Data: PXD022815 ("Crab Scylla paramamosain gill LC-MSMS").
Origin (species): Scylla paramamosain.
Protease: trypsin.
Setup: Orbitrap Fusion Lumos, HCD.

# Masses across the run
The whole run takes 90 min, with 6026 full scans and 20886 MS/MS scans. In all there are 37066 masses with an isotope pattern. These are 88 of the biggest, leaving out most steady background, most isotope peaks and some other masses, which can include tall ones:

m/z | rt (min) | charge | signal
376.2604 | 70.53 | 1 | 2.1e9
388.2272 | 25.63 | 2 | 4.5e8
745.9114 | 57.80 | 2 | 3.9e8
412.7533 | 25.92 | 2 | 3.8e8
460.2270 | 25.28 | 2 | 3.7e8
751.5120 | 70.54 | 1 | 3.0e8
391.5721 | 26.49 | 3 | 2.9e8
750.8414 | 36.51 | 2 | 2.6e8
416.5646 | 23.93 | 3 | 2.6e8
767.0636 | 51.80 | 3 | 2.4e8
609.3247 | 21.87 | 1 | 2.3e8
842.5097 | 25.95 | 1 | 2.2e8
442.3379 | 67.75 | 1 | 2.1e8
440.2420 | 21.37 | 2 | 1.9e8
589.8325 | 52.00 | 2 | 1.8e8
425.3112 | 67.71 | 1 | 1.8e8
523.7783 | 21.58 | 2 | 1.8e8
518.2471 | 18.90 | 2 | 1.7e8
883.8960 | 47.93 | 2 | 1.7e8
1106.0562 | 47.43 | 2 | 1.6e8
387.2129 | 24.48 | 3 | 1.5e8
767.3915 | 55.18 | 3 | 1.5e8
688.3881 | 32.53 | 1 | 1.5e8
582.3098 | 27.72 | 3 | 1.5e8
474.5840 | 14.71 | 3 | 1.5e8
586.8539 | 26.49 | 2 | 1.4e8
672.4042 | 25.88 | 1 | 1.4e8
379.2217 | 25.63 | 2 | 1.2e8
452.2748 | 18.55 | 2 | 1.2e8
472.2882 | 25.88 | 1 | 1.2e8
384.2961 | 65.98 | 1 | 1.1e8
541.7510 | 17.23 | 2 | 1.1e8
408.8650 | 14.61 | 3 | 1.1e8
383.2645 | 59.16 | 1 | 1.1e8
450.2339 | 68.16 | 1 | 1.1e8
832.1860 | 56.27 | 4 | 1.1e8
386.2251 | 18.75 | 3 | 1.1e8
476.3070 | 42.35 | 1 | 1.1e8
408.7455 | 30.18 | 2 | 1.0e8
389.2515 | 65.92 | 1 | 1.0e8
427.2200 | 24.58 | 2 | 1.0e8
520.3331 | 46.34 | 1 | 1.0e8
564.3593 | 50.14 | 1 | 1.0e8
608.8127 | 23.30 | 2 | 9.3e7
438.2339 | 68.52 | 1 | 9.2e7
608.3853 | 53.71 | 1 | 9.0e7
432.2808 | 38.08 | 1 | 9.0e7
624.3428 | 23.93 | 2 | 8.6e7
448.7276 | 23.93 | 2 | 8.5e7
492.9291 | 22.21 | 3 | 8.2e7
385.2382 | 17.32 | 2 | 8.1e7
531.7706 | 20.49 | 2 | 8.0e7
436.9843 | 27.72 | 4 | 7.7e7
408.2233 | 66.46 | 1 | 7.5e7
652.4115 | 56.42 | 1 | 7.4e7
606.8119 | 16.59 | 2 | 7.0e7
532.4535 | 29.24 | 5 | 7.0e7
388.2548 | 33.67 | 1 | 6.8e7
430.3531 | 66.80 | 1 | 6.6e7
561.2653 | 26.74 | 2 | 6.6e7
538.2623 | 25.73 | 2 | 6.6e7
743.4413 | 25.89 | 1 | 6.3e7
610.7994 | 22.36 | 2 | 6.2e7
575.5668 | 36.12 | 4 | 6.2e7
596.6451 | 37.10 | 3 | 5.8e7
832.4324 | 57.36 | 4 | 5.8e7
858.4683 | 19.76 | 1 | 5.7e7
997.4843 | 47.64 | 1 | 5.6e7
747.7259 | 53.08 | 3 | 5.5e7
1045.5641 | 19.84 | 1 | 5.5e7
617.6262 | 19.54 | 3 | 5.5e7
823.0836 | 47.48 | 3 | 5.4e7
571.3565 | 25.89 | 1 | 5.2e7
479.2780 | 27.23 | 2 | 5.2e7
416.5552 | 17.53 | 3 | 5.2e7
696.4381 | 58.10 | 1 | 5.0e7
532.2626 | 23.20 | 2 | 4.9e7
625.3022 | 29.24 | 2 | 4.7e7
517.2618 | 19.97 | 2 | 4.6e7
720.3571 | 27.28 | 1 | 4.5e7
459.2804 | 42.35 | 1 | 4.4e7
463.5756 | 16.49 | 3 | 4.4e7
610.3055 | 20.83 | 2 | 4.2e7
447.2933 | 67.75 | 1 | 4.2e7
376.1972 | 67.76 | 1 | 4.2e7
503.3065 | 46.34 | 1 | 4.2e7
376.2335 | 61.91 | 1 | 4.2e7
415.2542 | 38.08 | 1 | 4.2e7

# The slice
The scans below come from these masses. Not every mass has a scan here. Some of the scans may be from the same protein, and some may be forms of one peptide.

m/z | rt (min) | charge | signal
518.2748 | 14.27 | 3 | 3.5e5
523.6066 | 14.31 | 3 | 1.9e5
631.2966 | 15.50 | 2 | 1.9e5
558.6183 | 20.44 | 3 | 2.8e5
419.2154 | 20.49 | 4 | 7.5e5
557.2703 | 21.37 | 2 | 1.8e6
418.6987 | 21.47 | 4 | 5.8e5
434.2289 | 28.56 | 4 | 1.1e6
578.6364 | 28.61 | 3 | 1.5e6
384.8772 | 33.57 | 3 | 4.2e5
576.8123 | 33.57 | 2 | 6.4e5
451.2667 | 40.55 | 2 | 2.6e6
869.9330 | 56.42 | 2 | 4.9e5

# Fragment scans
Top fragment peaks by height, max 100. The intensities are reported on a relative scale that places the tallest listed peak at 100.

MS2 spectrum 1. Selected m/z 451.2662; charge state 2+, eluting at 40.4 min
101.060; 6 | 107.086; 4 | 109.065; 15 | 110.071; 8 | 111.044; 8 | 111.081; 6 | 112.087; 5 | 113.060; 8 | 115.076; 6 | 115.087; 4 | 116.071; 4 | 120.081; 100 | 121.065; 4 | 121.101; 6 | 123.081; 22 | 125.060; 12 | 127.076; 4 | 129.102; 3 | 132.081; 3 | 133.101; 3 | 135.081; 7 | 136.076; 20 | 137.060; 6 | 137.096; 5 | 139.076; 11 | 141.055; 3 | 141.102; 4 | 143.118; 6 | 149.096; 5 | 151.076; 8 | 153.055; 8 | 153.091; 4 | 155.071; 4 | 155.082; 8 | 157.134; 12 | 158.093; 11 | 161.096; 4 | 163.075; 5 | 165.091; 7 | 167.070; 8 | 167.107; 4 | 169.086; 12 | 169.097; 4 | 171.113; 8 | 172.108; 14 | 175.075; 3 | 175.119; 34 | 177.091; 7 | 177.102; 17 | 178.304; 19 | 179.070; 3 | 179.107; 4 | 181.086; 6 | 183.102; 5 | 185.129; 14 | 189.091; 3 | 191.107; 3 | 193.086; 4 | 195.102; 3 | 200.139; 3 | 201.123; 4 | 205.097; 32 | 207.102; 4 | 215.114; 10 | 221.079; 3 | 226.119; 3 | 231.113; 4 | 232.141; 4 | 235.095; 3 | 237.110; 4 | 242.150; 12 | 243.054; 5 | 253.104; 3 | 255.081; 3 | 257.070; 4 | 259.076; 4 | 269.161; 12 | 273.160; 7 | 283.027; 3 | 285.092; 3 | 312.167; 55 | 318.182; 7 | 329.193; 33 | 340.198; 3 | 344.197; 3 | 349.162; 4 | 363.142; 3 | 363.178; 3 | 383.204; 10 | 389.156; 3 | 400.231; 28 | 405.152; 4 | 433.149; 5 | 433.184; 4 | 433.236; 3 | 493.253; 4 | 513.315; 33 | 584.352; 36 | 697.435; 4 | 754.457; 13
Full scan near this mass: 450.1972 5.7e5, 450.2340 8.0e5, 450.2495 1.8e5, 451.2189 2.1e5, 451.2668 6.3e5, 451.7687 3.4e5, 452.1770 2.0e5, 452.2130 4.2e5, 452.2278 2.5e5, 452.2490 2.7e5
Annotated peaks:
m/z 175.119: y(1) +R
m/z 232.141: y(2) +G
m/z 329.193: y(3) +P
m/z 400.231: y(4) +A
m/z 513.315: y(5) +L
m/z 584.352: y(6) +A
m/z 697.435: y(7) +L
m/z 754.457: y(8) +G
m/z 205.097: b(2) +FG
m/z 318.182: b(3) +L
m/z 158.093: y(1)-17
m/z 215.114: y(2)-17
m/z 312.167: y(3)-17
m/z 383.204: y(4)-17
m/z 177.102: a(2)
m/z 141.102: internal AP-28
m/z 143.118: internal GL-28
m/z 155.082: internal PG
m/z 157.134: internal LA-28
m/z 169.097: internal AP
m/z 171.113: internal GL
m/z 185.129: internal LA
m/z 226.119: internal APG
m/z 242.150: internal GLA
m/z 112.087: immonium R-17
m/z 120.081: immonium F
Possible identities:
1) FGLALAPGR (confidence 99%)
Protein: Superoxide dismutase (O3P69_002814, A0AAW0UQL7)

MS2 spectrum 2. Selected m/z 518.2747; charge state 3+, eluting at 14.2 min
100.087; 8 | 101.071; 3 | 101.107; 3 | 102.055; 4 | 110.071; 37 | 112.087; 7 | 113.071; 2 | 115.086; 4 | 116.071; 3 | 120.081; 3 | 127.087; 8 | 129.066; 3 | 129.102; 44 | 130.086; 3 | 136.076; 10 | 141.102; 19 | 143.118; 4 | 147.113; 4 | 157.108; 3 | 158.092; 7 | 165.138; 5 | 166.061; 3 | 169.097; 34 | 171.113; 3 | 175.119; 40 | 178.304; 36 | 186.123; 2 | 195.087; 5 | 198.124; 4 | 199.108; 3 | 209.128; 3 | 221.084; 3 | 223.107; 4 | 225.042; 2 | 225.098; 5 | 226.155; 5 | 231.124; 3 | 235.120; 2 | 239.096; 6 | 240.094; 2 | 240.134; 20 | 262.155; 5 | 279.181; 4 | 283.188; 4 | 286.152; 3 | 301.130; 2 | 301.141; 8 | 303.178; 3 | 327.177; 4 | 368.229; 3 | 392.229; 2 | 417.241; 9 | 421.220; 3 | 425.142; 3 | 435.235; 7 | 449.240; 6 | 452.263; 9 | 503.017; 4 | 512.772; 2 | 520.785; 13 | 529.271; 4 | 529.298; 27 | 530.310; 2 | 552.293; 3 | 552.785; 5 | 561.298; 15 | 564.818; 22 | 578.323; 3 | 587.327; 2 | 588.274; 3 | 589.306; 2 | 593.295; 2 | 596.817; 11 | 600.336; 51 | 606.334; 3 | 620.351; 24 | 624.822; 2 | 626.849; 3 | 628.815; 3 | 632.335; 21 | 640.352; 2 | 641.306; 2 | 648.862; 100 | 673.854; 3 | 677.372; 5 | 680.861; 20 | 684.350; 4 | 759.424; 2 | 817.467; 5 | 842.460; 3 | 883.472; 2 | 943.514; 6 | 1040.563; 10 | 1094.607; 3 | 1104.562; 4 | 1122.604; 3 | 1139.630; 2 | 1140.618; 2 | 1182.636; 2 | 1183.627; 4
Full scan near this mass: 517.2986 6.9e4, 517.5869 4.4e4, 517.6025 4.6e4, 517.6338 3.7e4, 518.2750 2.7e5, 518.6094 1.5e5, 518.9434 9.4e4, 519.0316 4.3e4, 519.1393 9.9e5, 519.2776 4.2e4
Annotated peaks:
m/z 175.119: y(1) +R
m/z 684.350: y(6)
m/z 593.295: y(10)(2+)
m/z 628.815: y(11)(2+) +A
m/z 226.155: b(2) +KP
m/z 368.229: b(4) +AA
m/z 435.235: b(8)(2+)
m/z 157.108: y(1)-18
m/z 158.092: y(1)-17
m/z 452.263: y(4)-64
m/z 620.351: y(6)-64
m/z 561.298: y(10)-64(2+)
m/z 596.817: y(11)-64(2+)
m/z 209.128: b(2)-17
m/z 279.181: b(3)-18
m/z 101.107: a(1)
m/z 112.087: immonium R-17
Possible identities:
1) KPAAPTM[+15.9949]RPAPPM[+15.9949]R (confidence 90%)
Protein: Microtubule-associated protein RP/EB family member 1 (O3P69_002123, A0AAW0V705)

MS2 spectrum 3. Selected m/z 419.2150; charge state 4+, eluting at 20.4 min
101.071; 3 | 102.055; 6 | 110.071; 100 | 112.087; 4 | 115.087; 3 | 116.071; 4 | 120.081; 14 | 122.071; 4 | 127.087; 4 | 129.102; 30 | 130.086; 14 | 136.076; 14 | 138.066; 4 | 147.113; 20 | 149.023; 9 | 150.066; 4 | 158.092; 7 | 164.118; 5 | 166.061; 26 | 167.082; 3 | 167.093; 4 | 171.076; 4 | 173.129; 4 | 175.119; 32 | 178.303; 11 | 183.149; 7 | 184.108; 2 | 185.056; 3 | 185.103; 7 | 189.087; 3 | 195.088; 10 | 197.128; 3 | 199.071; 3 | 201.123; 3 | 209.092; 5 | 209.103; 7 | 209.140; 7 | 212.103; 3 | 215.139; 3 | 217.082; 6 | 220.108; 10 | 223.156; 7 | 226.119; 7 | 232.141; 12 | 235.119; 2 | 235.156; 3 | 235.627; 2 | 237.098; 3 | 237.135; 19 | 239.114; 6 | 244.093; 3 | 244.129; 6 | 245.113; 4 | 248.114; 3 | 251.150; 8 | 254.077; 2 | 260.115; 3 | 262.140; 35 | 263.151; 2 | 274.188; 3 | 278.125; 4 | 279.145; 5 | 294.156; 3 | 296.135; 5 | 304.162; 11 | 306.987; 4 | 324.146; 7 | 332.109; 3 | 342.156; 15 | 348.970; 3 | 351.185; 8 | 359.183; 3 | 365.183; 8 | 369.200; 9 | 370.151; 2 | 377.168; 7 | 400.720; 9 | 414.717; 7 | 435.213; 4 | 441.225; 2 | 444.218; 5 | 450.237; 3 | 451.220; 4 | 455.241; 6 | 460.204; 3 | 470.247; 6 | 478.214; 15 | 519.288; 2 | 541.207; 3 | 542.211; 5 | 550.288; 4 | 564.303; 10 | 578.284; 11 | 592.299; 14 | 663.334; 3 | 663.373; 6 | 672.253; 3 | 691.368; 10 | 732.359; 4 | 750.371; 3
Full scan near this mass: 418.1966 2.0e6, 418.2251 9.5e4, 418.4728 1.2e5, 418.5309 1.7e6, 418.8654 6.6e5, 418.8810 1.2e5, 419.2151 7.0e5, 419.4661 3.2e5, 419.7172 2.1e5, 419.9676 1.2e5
Annotated peaks:
m/z 147.113: y(1) +K
m/z 262.140: y(2) +D
m/z 377.168: y(3) +D
m/z 189.087: y(3)(2+)
m/z 478.214: y(4) +T
m/z 237.135: b(2) +VH
m/z 294.156: b(3) +G
m/z 441.225: b(4) +F
m/z 578.284: b(5) +H
m/z 691.368: b(6) +I
m/z 414.717: b(7)(2+) +H
m/z 450.237: b(8)(2+) +A
m/z 129.102: y(1)-18
m/z 130.086: y(1)-17
m/z 244.129: y(2)-18
m/z 245.113: y(2)-17
m/z 460.204: y(4)-18
m/z 209.140: a(2)
m/z 550.288: a(5)
m/z 663.373: a(6)
m/z 278.125: internal HAS-18
m/z 296.135: internal HAS
m/z 332.109: internal TDD
m/z 342.156: internal HGF
m/z 455.241: internal GFHI
m/z 110.071: immonium H
m/z 120.081: immonium F
Possible identities:
1) VHGFHIHASPITDDK (confidence 99%)
Protein: Superoxide dismutase (O3P69_002814, A0AAW0UQL7)

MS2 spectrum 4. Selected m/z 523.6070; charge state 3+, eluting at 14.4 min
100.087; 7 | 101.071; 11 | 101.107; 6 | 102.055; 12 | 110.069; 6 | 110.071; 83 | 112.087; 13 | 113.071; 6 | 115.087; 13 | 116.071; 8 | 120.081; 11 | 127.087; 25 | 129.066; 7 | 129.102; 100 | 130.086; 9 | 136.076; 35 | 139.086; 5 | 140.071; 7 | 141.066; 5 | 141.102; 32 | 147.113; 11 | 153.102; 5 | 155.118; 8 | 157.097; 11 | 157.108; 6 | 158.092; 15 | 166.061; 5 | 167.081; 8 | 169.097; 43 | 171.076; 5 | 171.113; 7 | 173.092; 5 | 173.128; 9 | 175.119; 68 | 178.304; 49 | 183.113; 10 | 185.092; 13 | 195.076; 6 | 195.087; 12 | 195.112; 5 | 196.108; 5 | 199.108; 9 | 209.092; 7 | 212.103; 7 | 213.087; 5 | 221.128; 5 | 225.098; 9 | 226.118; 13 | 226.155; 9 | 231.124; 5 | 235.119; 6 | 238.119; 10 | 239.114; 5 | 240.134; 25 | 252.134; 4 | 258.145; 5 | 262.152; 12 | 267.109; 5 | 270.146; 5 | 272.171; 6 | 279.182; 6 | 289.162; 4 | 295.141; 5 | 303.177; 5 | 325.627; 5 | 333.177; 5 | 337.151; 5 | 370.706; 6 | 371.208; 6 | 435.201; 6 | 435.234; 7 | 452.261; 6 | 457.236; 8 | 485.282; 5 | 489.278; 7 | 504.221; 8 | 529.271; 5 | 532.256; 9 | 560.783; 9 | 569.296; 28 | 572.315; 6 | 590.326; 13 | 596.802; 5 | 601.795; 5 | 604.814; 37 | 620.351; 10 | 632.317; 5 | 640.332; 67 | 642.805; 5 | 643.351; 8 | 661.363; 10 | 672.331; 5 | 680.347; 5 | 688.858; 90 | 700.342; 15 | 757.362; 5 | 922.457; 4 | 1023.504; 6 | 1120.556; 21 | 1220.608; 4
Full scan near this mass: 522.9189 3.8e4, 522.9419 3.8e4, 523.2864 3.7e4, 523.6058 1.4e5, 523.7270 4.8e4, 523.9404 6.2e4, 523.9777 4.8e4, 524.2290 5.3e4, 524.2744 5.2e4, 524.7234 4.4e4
Annotated peaks:
m/z 175.119: y(1) +R
m/z 435.201: y(3) +PM[+31.9898]
m/z 532.256: y(4) +P
m/z 700.342: y(6) +PA
m/z 672.331: y(12)(2+)
m/z 226.155: b(2) +KP
m/z 435.234: b(8)(2+)
m/z 157.108: y(1)-18
m/z 158.092: y(1)-17
m/z 640.332: y(12)-64(2+)
m/z 279.182: b(3)-18
m/z 101.107: a(1)
m/z 112.087: immonium R-17
Possible identities:
1) KPAAPTM[+15.9949]RPAPPM[+31.9898]R (confidence 35%)
Protein: Microtubule-associated protein RP/EB family member 1 (O3P69_002123, A0AAW0V705), if the peptide is right

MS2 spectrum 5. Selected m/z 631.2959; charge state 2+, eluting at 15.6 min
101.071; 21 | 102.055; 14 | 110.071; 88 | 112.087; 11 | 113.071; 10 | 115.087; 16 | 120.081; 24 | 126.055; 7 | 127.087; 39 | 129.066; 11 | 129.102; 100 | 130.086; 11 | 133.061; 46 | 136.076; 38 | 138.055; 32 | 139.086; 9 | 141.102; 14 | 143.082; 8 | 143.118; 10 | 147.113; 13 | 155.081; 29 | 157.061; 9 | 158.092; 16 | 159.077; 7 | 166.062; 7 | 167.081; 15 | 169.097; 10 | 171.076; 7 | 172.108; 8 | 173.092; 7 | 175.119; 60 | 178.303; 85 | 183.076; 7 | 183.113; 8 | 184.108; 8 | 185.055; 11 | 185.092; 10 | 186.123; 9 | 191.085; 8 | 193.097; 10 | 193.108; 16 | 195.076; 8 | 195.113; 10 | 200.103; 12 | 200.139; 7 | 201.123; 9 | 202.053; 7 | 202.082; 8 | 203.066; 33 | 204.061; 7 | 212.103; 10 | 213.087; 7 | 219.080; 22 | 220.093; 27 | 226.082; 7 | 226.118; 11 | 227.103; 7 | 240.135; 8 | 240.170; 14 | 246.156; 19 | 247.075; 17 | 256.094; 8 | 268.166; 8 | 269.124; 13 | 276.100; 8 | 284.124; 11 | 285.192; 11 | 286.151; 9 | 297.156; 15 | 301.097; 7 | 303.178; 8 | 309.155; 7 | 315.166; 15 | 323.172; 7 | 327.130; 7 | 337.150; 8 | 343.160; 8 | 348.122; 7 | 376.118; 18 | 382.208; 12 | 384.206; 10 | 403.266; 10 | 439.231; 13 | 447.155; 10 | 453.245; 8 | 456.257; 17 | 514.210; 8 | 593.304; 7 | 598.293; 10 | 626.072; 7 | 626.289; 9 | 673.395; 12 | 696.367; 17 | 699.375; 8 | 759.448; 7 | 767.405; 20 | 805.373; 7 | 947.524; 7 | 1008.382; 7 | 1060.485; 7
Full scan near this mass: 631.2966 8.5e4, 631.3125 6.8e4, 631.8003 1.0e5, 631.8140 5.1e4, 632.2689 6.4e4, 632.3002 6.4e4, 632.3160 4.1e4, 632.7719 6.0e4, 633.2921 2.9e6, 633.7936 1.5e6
Annotated peaks:
m/z 133.061: y(1) +N
m/z 220.093: y(2) +S
m/z 186.123: b(2) +KG
m/z 315.166: b(3) +E
m/z 696.367: b(7)
m/z 767.405: b(8) +A
m/z 384.206: b(8)(2+)
m/z 202.082: y(2)-18
m/z 203.066: y(2)-17
m/z 169.097: b(2)-17
m/z 297.156: b(3)-18
m/z 102.055: immonium E
Possible identities:
1) KGEPGLNAM[+15.9949]GASN (confidence 90%)
Protein: Succinate dehydrogenase [ubiquinone] iron-sulfur subunit, mitochondrial (O3P69_009280, A0AAW0TAL2)

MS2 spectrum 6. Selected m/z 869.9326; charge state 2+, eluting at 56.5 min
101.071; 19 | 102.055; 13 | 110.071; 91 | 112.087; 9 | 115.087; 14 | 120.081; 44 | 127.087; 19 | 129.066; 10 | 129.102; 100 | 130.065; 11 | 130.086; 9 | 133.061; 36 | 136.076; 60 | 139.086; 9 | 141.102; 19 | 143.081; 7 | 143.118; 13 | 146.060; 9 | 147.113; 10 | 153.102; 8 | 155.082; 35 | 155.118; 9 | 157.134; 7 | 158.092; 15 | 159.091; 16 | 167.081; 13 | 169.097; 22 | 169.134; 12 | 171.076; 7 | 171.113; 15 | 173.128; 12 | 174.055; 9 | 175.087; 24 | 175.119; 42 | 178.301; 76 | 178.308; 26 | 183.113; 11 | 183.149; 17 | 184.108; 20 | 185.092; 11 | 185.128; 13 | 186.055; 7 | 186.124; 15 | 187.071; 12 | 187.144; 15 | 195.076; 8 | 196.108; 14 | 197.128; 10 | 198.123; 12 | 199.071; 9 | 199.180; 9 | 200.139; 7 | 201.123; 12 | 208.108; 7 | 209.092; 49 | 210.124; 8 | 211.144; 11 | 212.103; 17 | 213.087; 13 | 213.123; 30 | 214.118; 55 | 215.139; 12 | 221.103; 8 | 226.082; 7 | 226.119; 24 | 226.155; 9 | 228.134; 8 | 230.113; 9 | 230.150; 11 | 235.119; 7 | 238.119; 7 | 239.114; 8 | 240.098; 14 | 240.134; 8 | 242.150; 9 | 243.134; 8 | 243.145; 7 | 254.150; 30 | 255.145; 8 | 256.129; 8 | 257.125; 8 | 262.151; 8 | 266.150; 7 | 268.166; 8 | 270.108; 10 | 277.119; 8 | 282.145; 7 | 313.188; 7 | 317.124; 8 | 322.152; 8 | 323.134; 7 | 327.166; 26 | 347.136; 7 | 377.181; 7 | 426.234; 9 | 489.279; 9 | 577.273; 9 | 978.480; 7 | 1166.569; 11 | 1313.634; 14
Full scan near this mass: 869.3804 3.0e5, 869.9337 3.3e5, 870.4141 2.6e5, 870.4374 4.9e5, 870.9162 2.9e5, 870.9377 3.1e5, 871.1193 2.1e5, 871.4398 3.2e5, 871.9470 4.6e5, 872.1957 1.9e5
Annotated peaks:
m/z 175.119: y(1) +R
m/z 262.151: y(2) +S
m/z 489.279: y(4) +NL
m/z 978.480: y(9)
m/z 1166.569: y(11) +ST
m/z 1313.634: y(12) +F
m/z 213.123: b(2) +[+42.0106]-AV
m/z 327.166: b(3) +N
m/z 426.234: b(4) +V
m/z 158.092: y(1)-17
m/z 185.128: a(2)
m/z 102.055: immonium E
m/z 112.087: immonium R-17
m/z 120.081: immonium F
Possible identities:
1) [+42.0106]-AVNVFSTSATTENLSR (confidence 90%)
Protein: Microtubule-associated protein RP/EB family member 1 (O3P69_002123, A0AAW0V705)

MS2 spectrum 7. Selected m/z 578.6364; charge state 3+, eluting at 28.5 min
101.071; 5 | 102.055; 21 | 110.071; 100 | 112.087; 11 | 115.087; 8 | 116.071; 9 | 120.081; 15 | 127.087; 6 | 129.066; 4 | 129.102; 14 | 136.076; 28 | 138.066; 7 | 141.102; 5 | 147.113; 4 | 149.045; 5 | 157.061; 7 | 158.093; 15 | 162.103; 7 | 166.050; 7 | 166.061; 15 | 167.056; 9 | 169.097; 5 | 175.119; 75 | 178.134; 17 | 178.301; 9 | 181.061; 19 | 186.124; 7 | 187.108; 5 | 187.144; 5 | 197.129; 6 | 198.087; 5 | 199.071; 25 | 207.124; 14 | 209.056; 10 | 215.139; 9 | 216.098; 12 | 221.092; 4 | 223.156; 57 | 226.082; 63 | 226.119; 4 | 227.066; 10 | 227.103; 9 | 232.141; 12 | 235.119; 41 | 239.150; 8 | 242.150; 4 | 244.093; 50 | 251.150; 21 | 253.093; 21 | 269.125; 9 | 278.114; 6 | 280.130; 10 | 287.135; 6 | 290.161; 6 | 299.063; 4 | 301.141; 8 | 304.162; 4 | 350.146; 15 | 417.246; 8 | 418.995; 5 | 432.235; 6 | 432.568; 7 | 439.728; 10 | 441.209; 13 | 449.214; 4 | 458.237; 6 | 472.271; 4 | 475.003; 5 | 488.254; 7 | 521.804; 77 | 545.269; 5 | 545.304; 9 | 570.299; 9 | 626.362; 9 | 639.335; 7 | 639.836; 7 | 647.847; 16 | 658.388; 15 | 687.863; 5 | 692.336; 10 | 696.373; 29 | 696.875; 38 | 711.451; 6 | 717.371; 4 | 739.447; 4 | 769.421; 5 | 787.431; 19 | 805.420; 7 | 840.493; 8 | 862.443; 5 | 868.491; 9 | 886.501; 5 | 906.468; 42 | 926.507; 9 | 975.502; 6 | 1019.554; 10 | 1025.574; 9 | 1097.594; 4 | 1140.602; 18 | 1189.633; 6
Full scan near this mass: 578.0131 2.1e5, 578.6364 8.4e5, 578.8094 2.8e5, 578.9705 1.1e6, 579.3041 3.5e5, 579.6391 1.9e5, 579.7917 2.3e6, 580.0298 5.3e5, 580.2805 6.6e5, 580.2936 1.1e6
Annotated peaks:
m/z 175.119: y(1) +R
m/z 304.162: y(2) +E
m/z 417.246: y(3) +L
m/z 545.304: y(4) +Q
m/z 658.388: y(5) +L
m/z 787.431: y(6) +E
m/z 472.271: y(7)(2+) +R
m/z 521.804: y(8)(2+) +V
m/z 647.847: y(10)(2+) +HD
m/z 696.373: y(11)(2+) +P
m/z 244.093: b(2) +EN
m/z 158.093: y(1)-17
m/z 287.135: y(2)-17
m/z 769.421: y(6)-18
m/z 926.507: y(7)-17
m/z 1025.574: y(8)-17
m/z 1140.602: y(9)-17
m/z 639.335: y(10)-17(2+)
m/z 687.863: y(11)-17(2+)
m/z 226.082: b(2)-18
m/z 227.066: b(2)-17
m/z 102.055: a(1)
m/z 216.098: a(2)
m/z 197.129: internal VP
m/z 207.124: internal PH-28
m/z 235.119: internal PH
m/z 242.150: internal LQ
m/z 253.093: internal HD
m/z 350.146: internal PHD
m/z 449.214: internal VPHD
m/z 101.071: immonium Q
m/z 110.071: immonium H
m/z 112.087: immonium R-17
m/z 639.836: y(10)-17(2+) 13C
m/z 696.875: y(11)(2+) 13C
Possible identities:
1) ENVPHDVRELQLER (confidence 99%)
Protein: Tubulin beta chain (O3P69_020278, A0AAW0TKQ6)

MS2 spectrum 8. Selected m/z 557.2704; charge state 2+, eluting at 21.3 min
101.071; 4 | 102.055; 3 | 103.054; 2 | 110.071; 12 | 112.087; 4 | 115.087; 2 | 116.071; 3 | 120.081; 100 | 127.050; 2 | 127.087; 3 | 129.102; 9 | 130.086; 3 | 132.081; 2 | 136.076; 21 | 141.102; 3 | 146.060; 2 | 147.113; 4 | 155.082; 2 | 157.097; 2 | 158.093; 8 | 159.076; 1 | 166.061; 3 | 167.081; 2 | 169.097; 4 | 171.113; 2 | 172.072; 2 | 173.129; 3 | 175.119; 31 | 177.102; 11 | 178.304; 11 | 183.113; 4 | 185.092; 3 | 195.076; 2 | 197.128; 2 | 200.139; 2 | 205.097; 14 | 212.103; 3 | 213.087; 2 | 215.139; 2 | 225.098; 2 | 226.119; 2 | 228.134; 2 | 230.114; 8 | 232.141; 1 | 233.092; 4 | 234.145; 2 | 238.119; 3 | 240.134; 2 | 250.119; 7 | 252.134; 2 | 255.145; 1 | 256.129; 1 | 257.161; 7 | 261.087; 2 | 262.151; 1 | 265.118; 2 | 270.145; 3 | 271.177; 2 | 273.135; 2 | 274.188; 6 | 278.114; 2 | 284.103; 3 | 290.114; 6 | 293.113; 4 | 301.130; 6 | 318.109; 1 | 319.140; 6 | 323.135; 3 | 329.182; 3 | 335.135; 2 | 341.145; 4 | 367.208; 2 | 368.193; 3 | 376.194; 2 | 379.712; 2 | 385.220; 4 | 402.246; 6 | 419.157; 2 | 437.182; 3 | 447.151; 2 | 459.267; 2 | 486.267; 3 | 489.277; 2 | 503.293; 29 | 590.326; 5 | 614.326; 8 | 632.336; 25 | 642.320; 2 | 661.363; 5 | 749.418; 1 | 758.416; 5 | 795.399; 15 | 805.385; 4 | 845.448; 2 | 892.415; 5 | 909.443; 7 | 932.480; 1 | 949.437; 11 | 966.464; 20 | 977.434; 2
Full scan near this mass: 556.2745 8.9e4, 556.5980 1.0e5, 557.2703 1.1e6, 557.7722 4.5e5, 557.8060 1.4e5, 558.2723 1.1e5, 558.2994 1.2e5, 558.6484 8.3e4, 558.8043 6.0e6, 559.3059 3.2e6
Annotated peaks:
m/z 175.119: y(1) +R
m/z 274.188: y(2) +V
m/z 402.246: y(3) +Q
m/z 503.293: y(4) +T
m/z 632.336: y(5) +E
m/z 795.399: y(6) +Y
m/z 909.443: y(7) +N
m/z 966.464: y(8) +G
m/z 205.097: b(2) +FG
m/z 319.140: b(3) +N
m/z 158.093: y(1)-17
m/z 257.161: y(2)-17
m/z 385.220: y(3)-17
m/z 486.267: y(4)-17
m/z 614.326: y(5)-18
m/z 892.415: y(7)-17
m/z 949.437: y(8)-17
m/z 301.130: b(3)-18
m/z 177.102: a(2)
m/z 172.072: internal GN
m/z 200.139: internal QV-28
m/z 212.103: internal TQ-18
m/z 228.134: internal QV
m/z 230.114: internal TQ
m/z 250.119: internal NY-28
m/z 265.118: internal YE-28
m/z 278.114: internal NY
m/z 293.113: internal YE
m/z 329.182: internal TQV
m/z 335.135: internal GNY
m/z 101.071: immonium Q
m/z 102.055: immonium E
m/z 112.087: immonium R-17
m/z 120.081: immonium F
m/z 136.076: immonium Y
Possible identities:
1) FGNYETQVR (confidence 99%)
Protein: TAR DNA-binding protein 43 (O3P69_004871, A0AAW0UEX8)

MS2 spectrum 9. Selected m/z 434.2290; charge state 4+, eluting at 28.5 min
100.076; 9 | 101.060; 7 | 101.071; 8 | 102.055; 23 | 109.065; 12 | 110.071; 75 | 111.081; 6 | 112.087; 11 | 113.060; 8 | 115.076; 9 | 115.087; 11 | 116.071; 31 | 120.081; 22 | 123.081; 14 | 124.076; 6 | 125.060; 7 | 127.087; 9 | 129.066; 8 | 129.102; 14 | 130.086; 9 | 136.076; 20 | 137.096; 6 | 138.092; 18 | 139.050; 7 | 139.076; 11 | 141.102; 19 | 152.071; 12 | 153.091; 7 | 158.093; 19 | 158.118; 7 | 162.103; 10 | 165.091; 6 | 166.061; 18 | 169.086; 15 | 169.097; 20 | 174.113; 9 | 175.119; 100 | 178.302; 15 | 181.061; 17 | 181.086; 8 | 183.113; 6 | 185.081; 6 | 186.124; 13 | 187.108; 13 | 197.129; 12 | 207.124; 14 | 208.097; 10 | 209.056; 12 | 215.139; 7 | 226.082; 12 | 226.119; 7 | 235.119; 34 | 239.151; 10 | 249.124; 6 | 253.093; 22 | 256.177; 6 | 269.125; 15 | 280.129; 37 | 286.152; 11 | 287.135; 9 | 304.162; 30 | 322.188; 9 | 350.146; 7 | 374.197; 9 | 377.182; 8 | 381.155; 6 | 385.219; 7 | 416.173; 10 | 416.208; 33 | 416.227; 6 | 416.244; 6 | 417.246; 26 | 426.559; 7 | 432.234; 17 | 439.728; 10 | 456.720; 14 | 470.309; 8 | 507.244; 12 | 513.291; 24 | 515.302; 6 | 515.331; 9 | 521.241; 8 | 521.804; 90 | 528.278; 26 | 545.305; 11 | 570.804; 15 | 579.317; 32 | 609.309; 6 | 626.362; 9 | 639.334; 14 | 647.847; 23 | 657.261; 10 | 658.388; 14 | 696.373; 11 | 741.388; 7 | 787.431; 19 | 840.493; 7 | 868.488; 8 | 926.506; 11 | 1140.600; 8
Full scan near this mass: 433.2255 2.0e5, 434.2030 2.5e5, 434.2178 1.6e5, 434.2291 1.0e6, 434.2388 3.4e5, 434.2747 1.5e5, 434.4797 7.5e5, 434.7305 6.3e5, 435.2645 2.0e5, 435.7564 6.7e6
The same neutral mass as scan 7, at another charge and at about the same time. Shared peaks include scan 7's y(2), y(3), y(4), y(5), y(6), y(8)(2+), y(10)(2+) and y(11)(2+).
Annotated peaks:
m/z 175.119: y(1) +R
m/z 304.162: y(2) +E
m/z 417.246: y(3) +L
m/z 545.305: y(4) +Q
m/z 658.388: y(5) +L
m/z 787.431: y(6) +E
m/z 521.804: y(8)(2+) +VR
m/z 579.317: y(9)(2+) +D
m/z 647.847: y(10)(2+) +H
m/z 432.234: y(10)(3+)
m/z 696.373: y(11)(2+) +P
m/z 158.093: y(1)-17
m/z 286.152: y(2)-18
m/z 287.135: y(2)-17
m/z 528.278: y(4)-17
m/z 926.506: y(7)-17
m/z 513.291: y(8)-17(2+)
m/z 1140.600: y(9)-17
m/z 570.804: y(9)-17(2+)
m/z 639.334: y(10)-17(2+)
m/z 226.082: b(2)-18
m/z 102.055: a(1)
m/z 197.129: internal VP
m/z 207.124: internal PH-28
m/z 235.119: internal PH
m/z 253.093: internal HD
m/z 256.177: internal VR
m/z 350.146: internal PHD
m/z 385.219: internal VRE
m/z 101.071: immonium Q
m/z 110.071: immonium H
m/z 112.087: immonium R-17
Possible identities:
1) ENVPHDVRELQLER (confidence 99%)
Protein: Tubulin beta chain (O3P69_020278, A0AAW0TKQ6)

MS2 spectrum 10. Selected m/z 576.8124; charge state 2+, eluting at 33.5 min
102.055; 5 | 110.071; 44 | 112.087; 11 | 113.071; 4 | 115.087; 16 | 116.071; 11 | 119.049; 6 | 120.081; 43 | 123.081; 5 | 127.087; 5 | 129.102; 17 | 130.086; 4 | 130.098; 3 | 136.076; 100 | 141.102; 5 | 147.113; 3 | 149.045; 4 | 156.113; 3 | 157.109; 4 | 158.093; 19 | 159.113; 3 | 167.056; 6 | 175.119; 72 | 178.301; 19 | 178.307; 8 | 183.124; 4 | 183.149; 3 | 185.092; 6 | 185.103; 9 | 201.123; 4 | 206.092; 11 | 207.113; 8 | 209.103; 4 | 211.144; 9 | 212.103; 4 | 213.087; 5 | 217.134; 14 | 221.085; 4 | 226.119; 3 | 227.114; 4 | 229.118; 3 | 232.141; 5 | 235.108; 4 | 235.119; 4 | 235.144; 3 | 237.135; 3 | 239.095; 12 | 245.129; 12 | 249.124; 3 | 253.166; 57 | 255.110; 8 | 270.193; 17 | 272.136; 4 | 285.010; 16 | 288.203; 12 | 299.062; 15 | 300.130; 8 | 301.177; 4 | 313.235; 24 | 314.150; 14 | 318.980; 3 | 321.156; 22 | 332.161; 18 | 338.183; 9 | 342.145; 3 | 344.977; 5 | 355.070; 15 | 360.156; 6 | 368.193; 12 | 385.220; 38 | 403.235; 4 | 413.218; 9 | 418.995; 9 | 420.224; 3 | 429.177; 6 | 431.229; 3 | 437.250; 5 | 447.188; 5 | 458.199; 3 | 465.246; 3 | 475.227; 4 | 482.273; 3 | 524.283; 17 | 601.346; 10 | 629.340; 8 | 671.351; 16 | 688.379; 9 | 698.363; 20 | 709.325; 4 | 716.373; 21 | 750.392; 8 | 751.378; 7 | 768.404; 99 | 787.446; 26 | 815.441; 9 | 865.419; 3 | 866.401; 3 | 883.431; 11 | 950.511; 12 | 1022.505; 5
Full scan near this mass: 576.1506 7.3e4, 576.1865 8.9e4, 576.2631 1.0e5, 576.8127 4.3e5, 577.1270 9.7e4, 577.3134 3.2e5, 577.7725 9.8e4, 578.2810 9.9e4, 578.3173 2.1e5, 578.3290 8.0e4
Annotated peaks:
m/z 175.119: y(1) +R
m/z 338.183: y(2) +Y
m/z 437.250: y(3) +V
m/z 524.283: y(4) +S
m/z 671.351: y(5) +F
m/z 768.404: y(6) +P
m/z 883.431: y(7) +D
m/z 270.193: b(2) +LR
m/z 385.220: b(3) +D
m/z 482.273: b(4) +P
m/z 629.340: b(5) +F
m/z 716.373: b(6) +S
m/z 815.441: b(7) +V
m/z 157.109: y(1)-18
m/z 158.093: y(1)-17
m/z 321.156: y(2)-17
m/z 420.224: y(3)-17
m/z 750.392: y(6)-18
m/z 751.378: y(6)-17
m/z 865.419: y(7)-18
m/z 866.401: y(7)-17
m/z 1022.505: y(8)-17
m/z 253.166: b(2)-17
m/z 368.193: b(3)-17
m/z 465.246: b(4)-17
m/z 698.363: b(6)-18
m/z 601.346: a(5)
m/z 688.379: a(6)
m/z 787.446: a(7)
m/z 185.092: internal DP-28
m/z 207.113: internal FS-28
m/z 213.087: internal DP
m/z 217.134: internal PF-28
m/z 235.108: internal FS
m/z 245.129: internal PF
m/z 272.136: internal RD
m/z 314.150: internal PFS-18
m/z 332.161: internal PFS
m/z 360.156: internal DPF
m/z 431.229: internal PFSV
m/z 447.188: internal DPFS
m/z 112.087: immonium R-17
m/z 120.081: immonium F
m/z 136.076: immonium Y
Possible identities:
1) LRDPFSVYR (confidence 99%)
Protein: Succinate dehydrogenase [ubiquinone] iron-sulfur subunit, mitochondrial (O3P69_009280, A0AAW0TAL2)

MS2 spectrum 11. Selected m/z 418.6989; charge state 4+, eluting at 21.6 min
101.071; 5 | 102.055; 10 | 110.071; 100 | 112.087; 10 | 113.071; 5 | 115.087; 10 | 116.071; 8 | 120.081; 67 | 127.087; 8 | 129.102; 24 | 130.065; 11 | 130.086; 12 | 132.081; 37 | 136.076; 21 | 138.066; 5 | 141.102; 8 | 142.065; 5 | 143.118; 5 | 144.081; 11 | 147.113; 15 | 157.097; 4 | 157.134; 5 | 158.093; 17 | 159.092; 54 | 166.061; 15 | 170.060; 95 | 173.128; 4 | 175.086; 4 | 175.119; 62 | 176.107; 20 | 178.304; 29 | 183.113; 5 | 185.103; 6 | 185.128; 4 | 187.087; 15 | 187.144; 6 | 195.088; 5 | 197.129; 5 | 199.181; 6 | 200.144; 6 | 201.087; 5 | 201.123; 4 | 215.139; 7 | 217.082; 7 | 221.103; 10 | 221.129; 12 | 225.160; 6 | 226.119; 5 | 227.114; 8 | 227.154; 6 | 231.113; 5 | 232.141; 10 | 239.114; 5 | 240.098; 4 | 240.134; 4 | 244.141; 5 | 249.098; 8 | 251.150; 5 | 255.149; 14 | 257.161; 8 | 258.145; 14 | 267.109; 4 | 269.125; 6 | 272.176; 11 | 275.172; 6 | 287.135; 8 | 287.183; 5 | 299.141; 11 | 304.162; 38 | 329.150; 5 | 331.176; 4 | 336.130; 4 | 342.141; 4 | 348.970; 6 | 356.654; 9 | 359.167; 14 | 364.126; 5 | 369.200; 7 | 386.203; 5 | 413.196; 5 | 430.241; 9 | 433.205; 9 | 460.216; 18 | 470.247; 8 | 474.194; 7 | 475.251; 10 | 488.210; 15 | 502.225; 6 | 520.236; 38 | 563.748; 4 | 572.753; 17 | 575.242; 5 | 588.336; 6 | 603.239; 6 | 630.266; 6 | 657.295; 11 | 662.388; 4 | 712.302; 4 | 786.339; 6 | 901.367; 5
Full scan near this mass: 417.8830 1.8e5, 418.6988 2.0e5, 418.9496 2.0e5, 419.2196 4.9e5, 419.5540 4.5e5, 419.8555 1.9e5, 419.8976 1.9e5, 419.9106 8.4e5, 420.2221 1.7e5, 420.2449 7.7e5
Annotated peaks:
m/z 175.119: y(1) +R
m/z 304.162: y(2) +E
m/z 433.205: y(3) +E
m/z 520.236: y(4) +S
m/z 657.295: y(5) +H
m/z 329.150: y(5)(2+)
m/z 786.339: y(6) +E
m/z 901.367: y(7) +D
m/z 572.753: y(9)(2+) +SR
m/z 630.266: y(10)(2+) +D
m/z 158.093: y(1)-17
m/z 287.135: y(2)-17
m/z 502.225: y(4)-18
m/z 563.748: y(9)-18(2+)
m/z 272.176: a(2)
m/z 359.167: internal DSR
m/z 474.194: internal DSRD
m/z 488.210: internal SRDE
m/z 102.055: immonium E
m/z 110.071: immonium H
m/z 112.087: immonium R-17
m/z 159.092: immonium W
Possible identities:
1) WIIDSRDEHSEER (confidence 99%)
Protein: Succinate dehydrogenase [ubiquinone] iron-sulfur subunit, mitochondrial (O3P69_009280, A0AAW0TAL2)

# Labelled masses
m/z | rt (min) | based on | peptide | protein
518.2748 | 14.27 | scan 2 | KPAAPTM[+15.9949]RPAPPM[+15.9949]R | Microtubule-associated protein RP/EB family member 1 (A0AAW0V705)
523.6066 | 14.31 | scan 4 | KPAAPTM[+15.9949]RPAPPM[+31.9898]R (only a guess) | Microtubule-associated protein RP/EB family member 1 (A0AAW0V705), if the peptide is right
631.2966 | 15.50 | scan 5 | KGEPGLNAM[+15.9949]GASN | Succinate dehydrogenase [ubiquinone] iron-sulfur subunit, mitochondrial (A0AAW0TAL2)
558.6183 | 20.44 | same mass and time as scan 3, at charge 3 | VHGFHIHASPITDDK | Superoxide dismutase (A0AAW0UQL7)
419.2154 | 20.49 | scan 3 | VHGFHIHASPITDDK | Superoxide dismutase (A0AAW0UQL7)
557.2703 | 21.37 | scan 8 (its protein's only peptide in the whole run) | FGNYETQVR | TAR DNA-binding protein 43 (A0AAW0UEX8) (rests on one peptide)
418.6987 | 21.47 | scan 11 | WIIDSRDEHSEER | Succinate dehydrogenase [ubiquinone] iron-sulfur subunit, mitochondrial (A0AAW0TAL2)
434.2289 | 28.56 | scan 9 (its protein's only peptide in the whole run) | ENVPHDVRELQLER | Tubulin beta chain (A0AAW0TKQ6) (rests on one peptide)
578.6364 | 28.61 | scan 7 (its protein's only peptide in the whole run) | ENVPHDVRELQLER | Tubulin beta chain (A0AAW0TKQ6) (rests on one peptide)
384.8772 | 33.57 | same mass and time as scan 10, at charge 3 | LRDPFSVYR | Succinate dehydrogenase [ubiquinone] iron-sulfur subunit, mitochondrial (A0AAW0TAL2)
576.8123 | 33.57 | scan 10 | LRDPFSVYR | Succinate dehydrogenase [ubiquinone] iron-sulfur subunit, mitochondrial (A0AAW0TAL2)
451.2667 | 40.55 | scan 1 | FGLALAPGR | Superoxide dismutase (A0AAW0UQL7)
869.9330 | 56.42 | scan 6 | [+42.0106]-AVNVFSTSATTENLSR | Microtubule-associated protein RP/EB family member 1 (A0AAW0V705)

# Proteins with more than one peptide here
- Scans 1 and 3: 2 peptides of Superoxide dismutase (O3P69_002814, A0AAW0UQL7). These scans cover residues 641-649 and 710-724 of its 840 residues.
- Scans 2 and 6: 2 peptides of Microtubule-associated protein RP/EB family member 1 (O3P69_002123, A0AAW0V705). These scans cover residues 2-17 and 144-157 of its 288 residues. Scan 4 may belong here too.
- Scans 5, 10 and 11: 3 peptides of Succinate dehydrogenase [ubiquinone] iron-sulfur subunit, mitochondrial (O3P69_009280, A0AAW0TAL2). These scans cover residues 236-248, 252-260 and 294-306 of its 306 residues.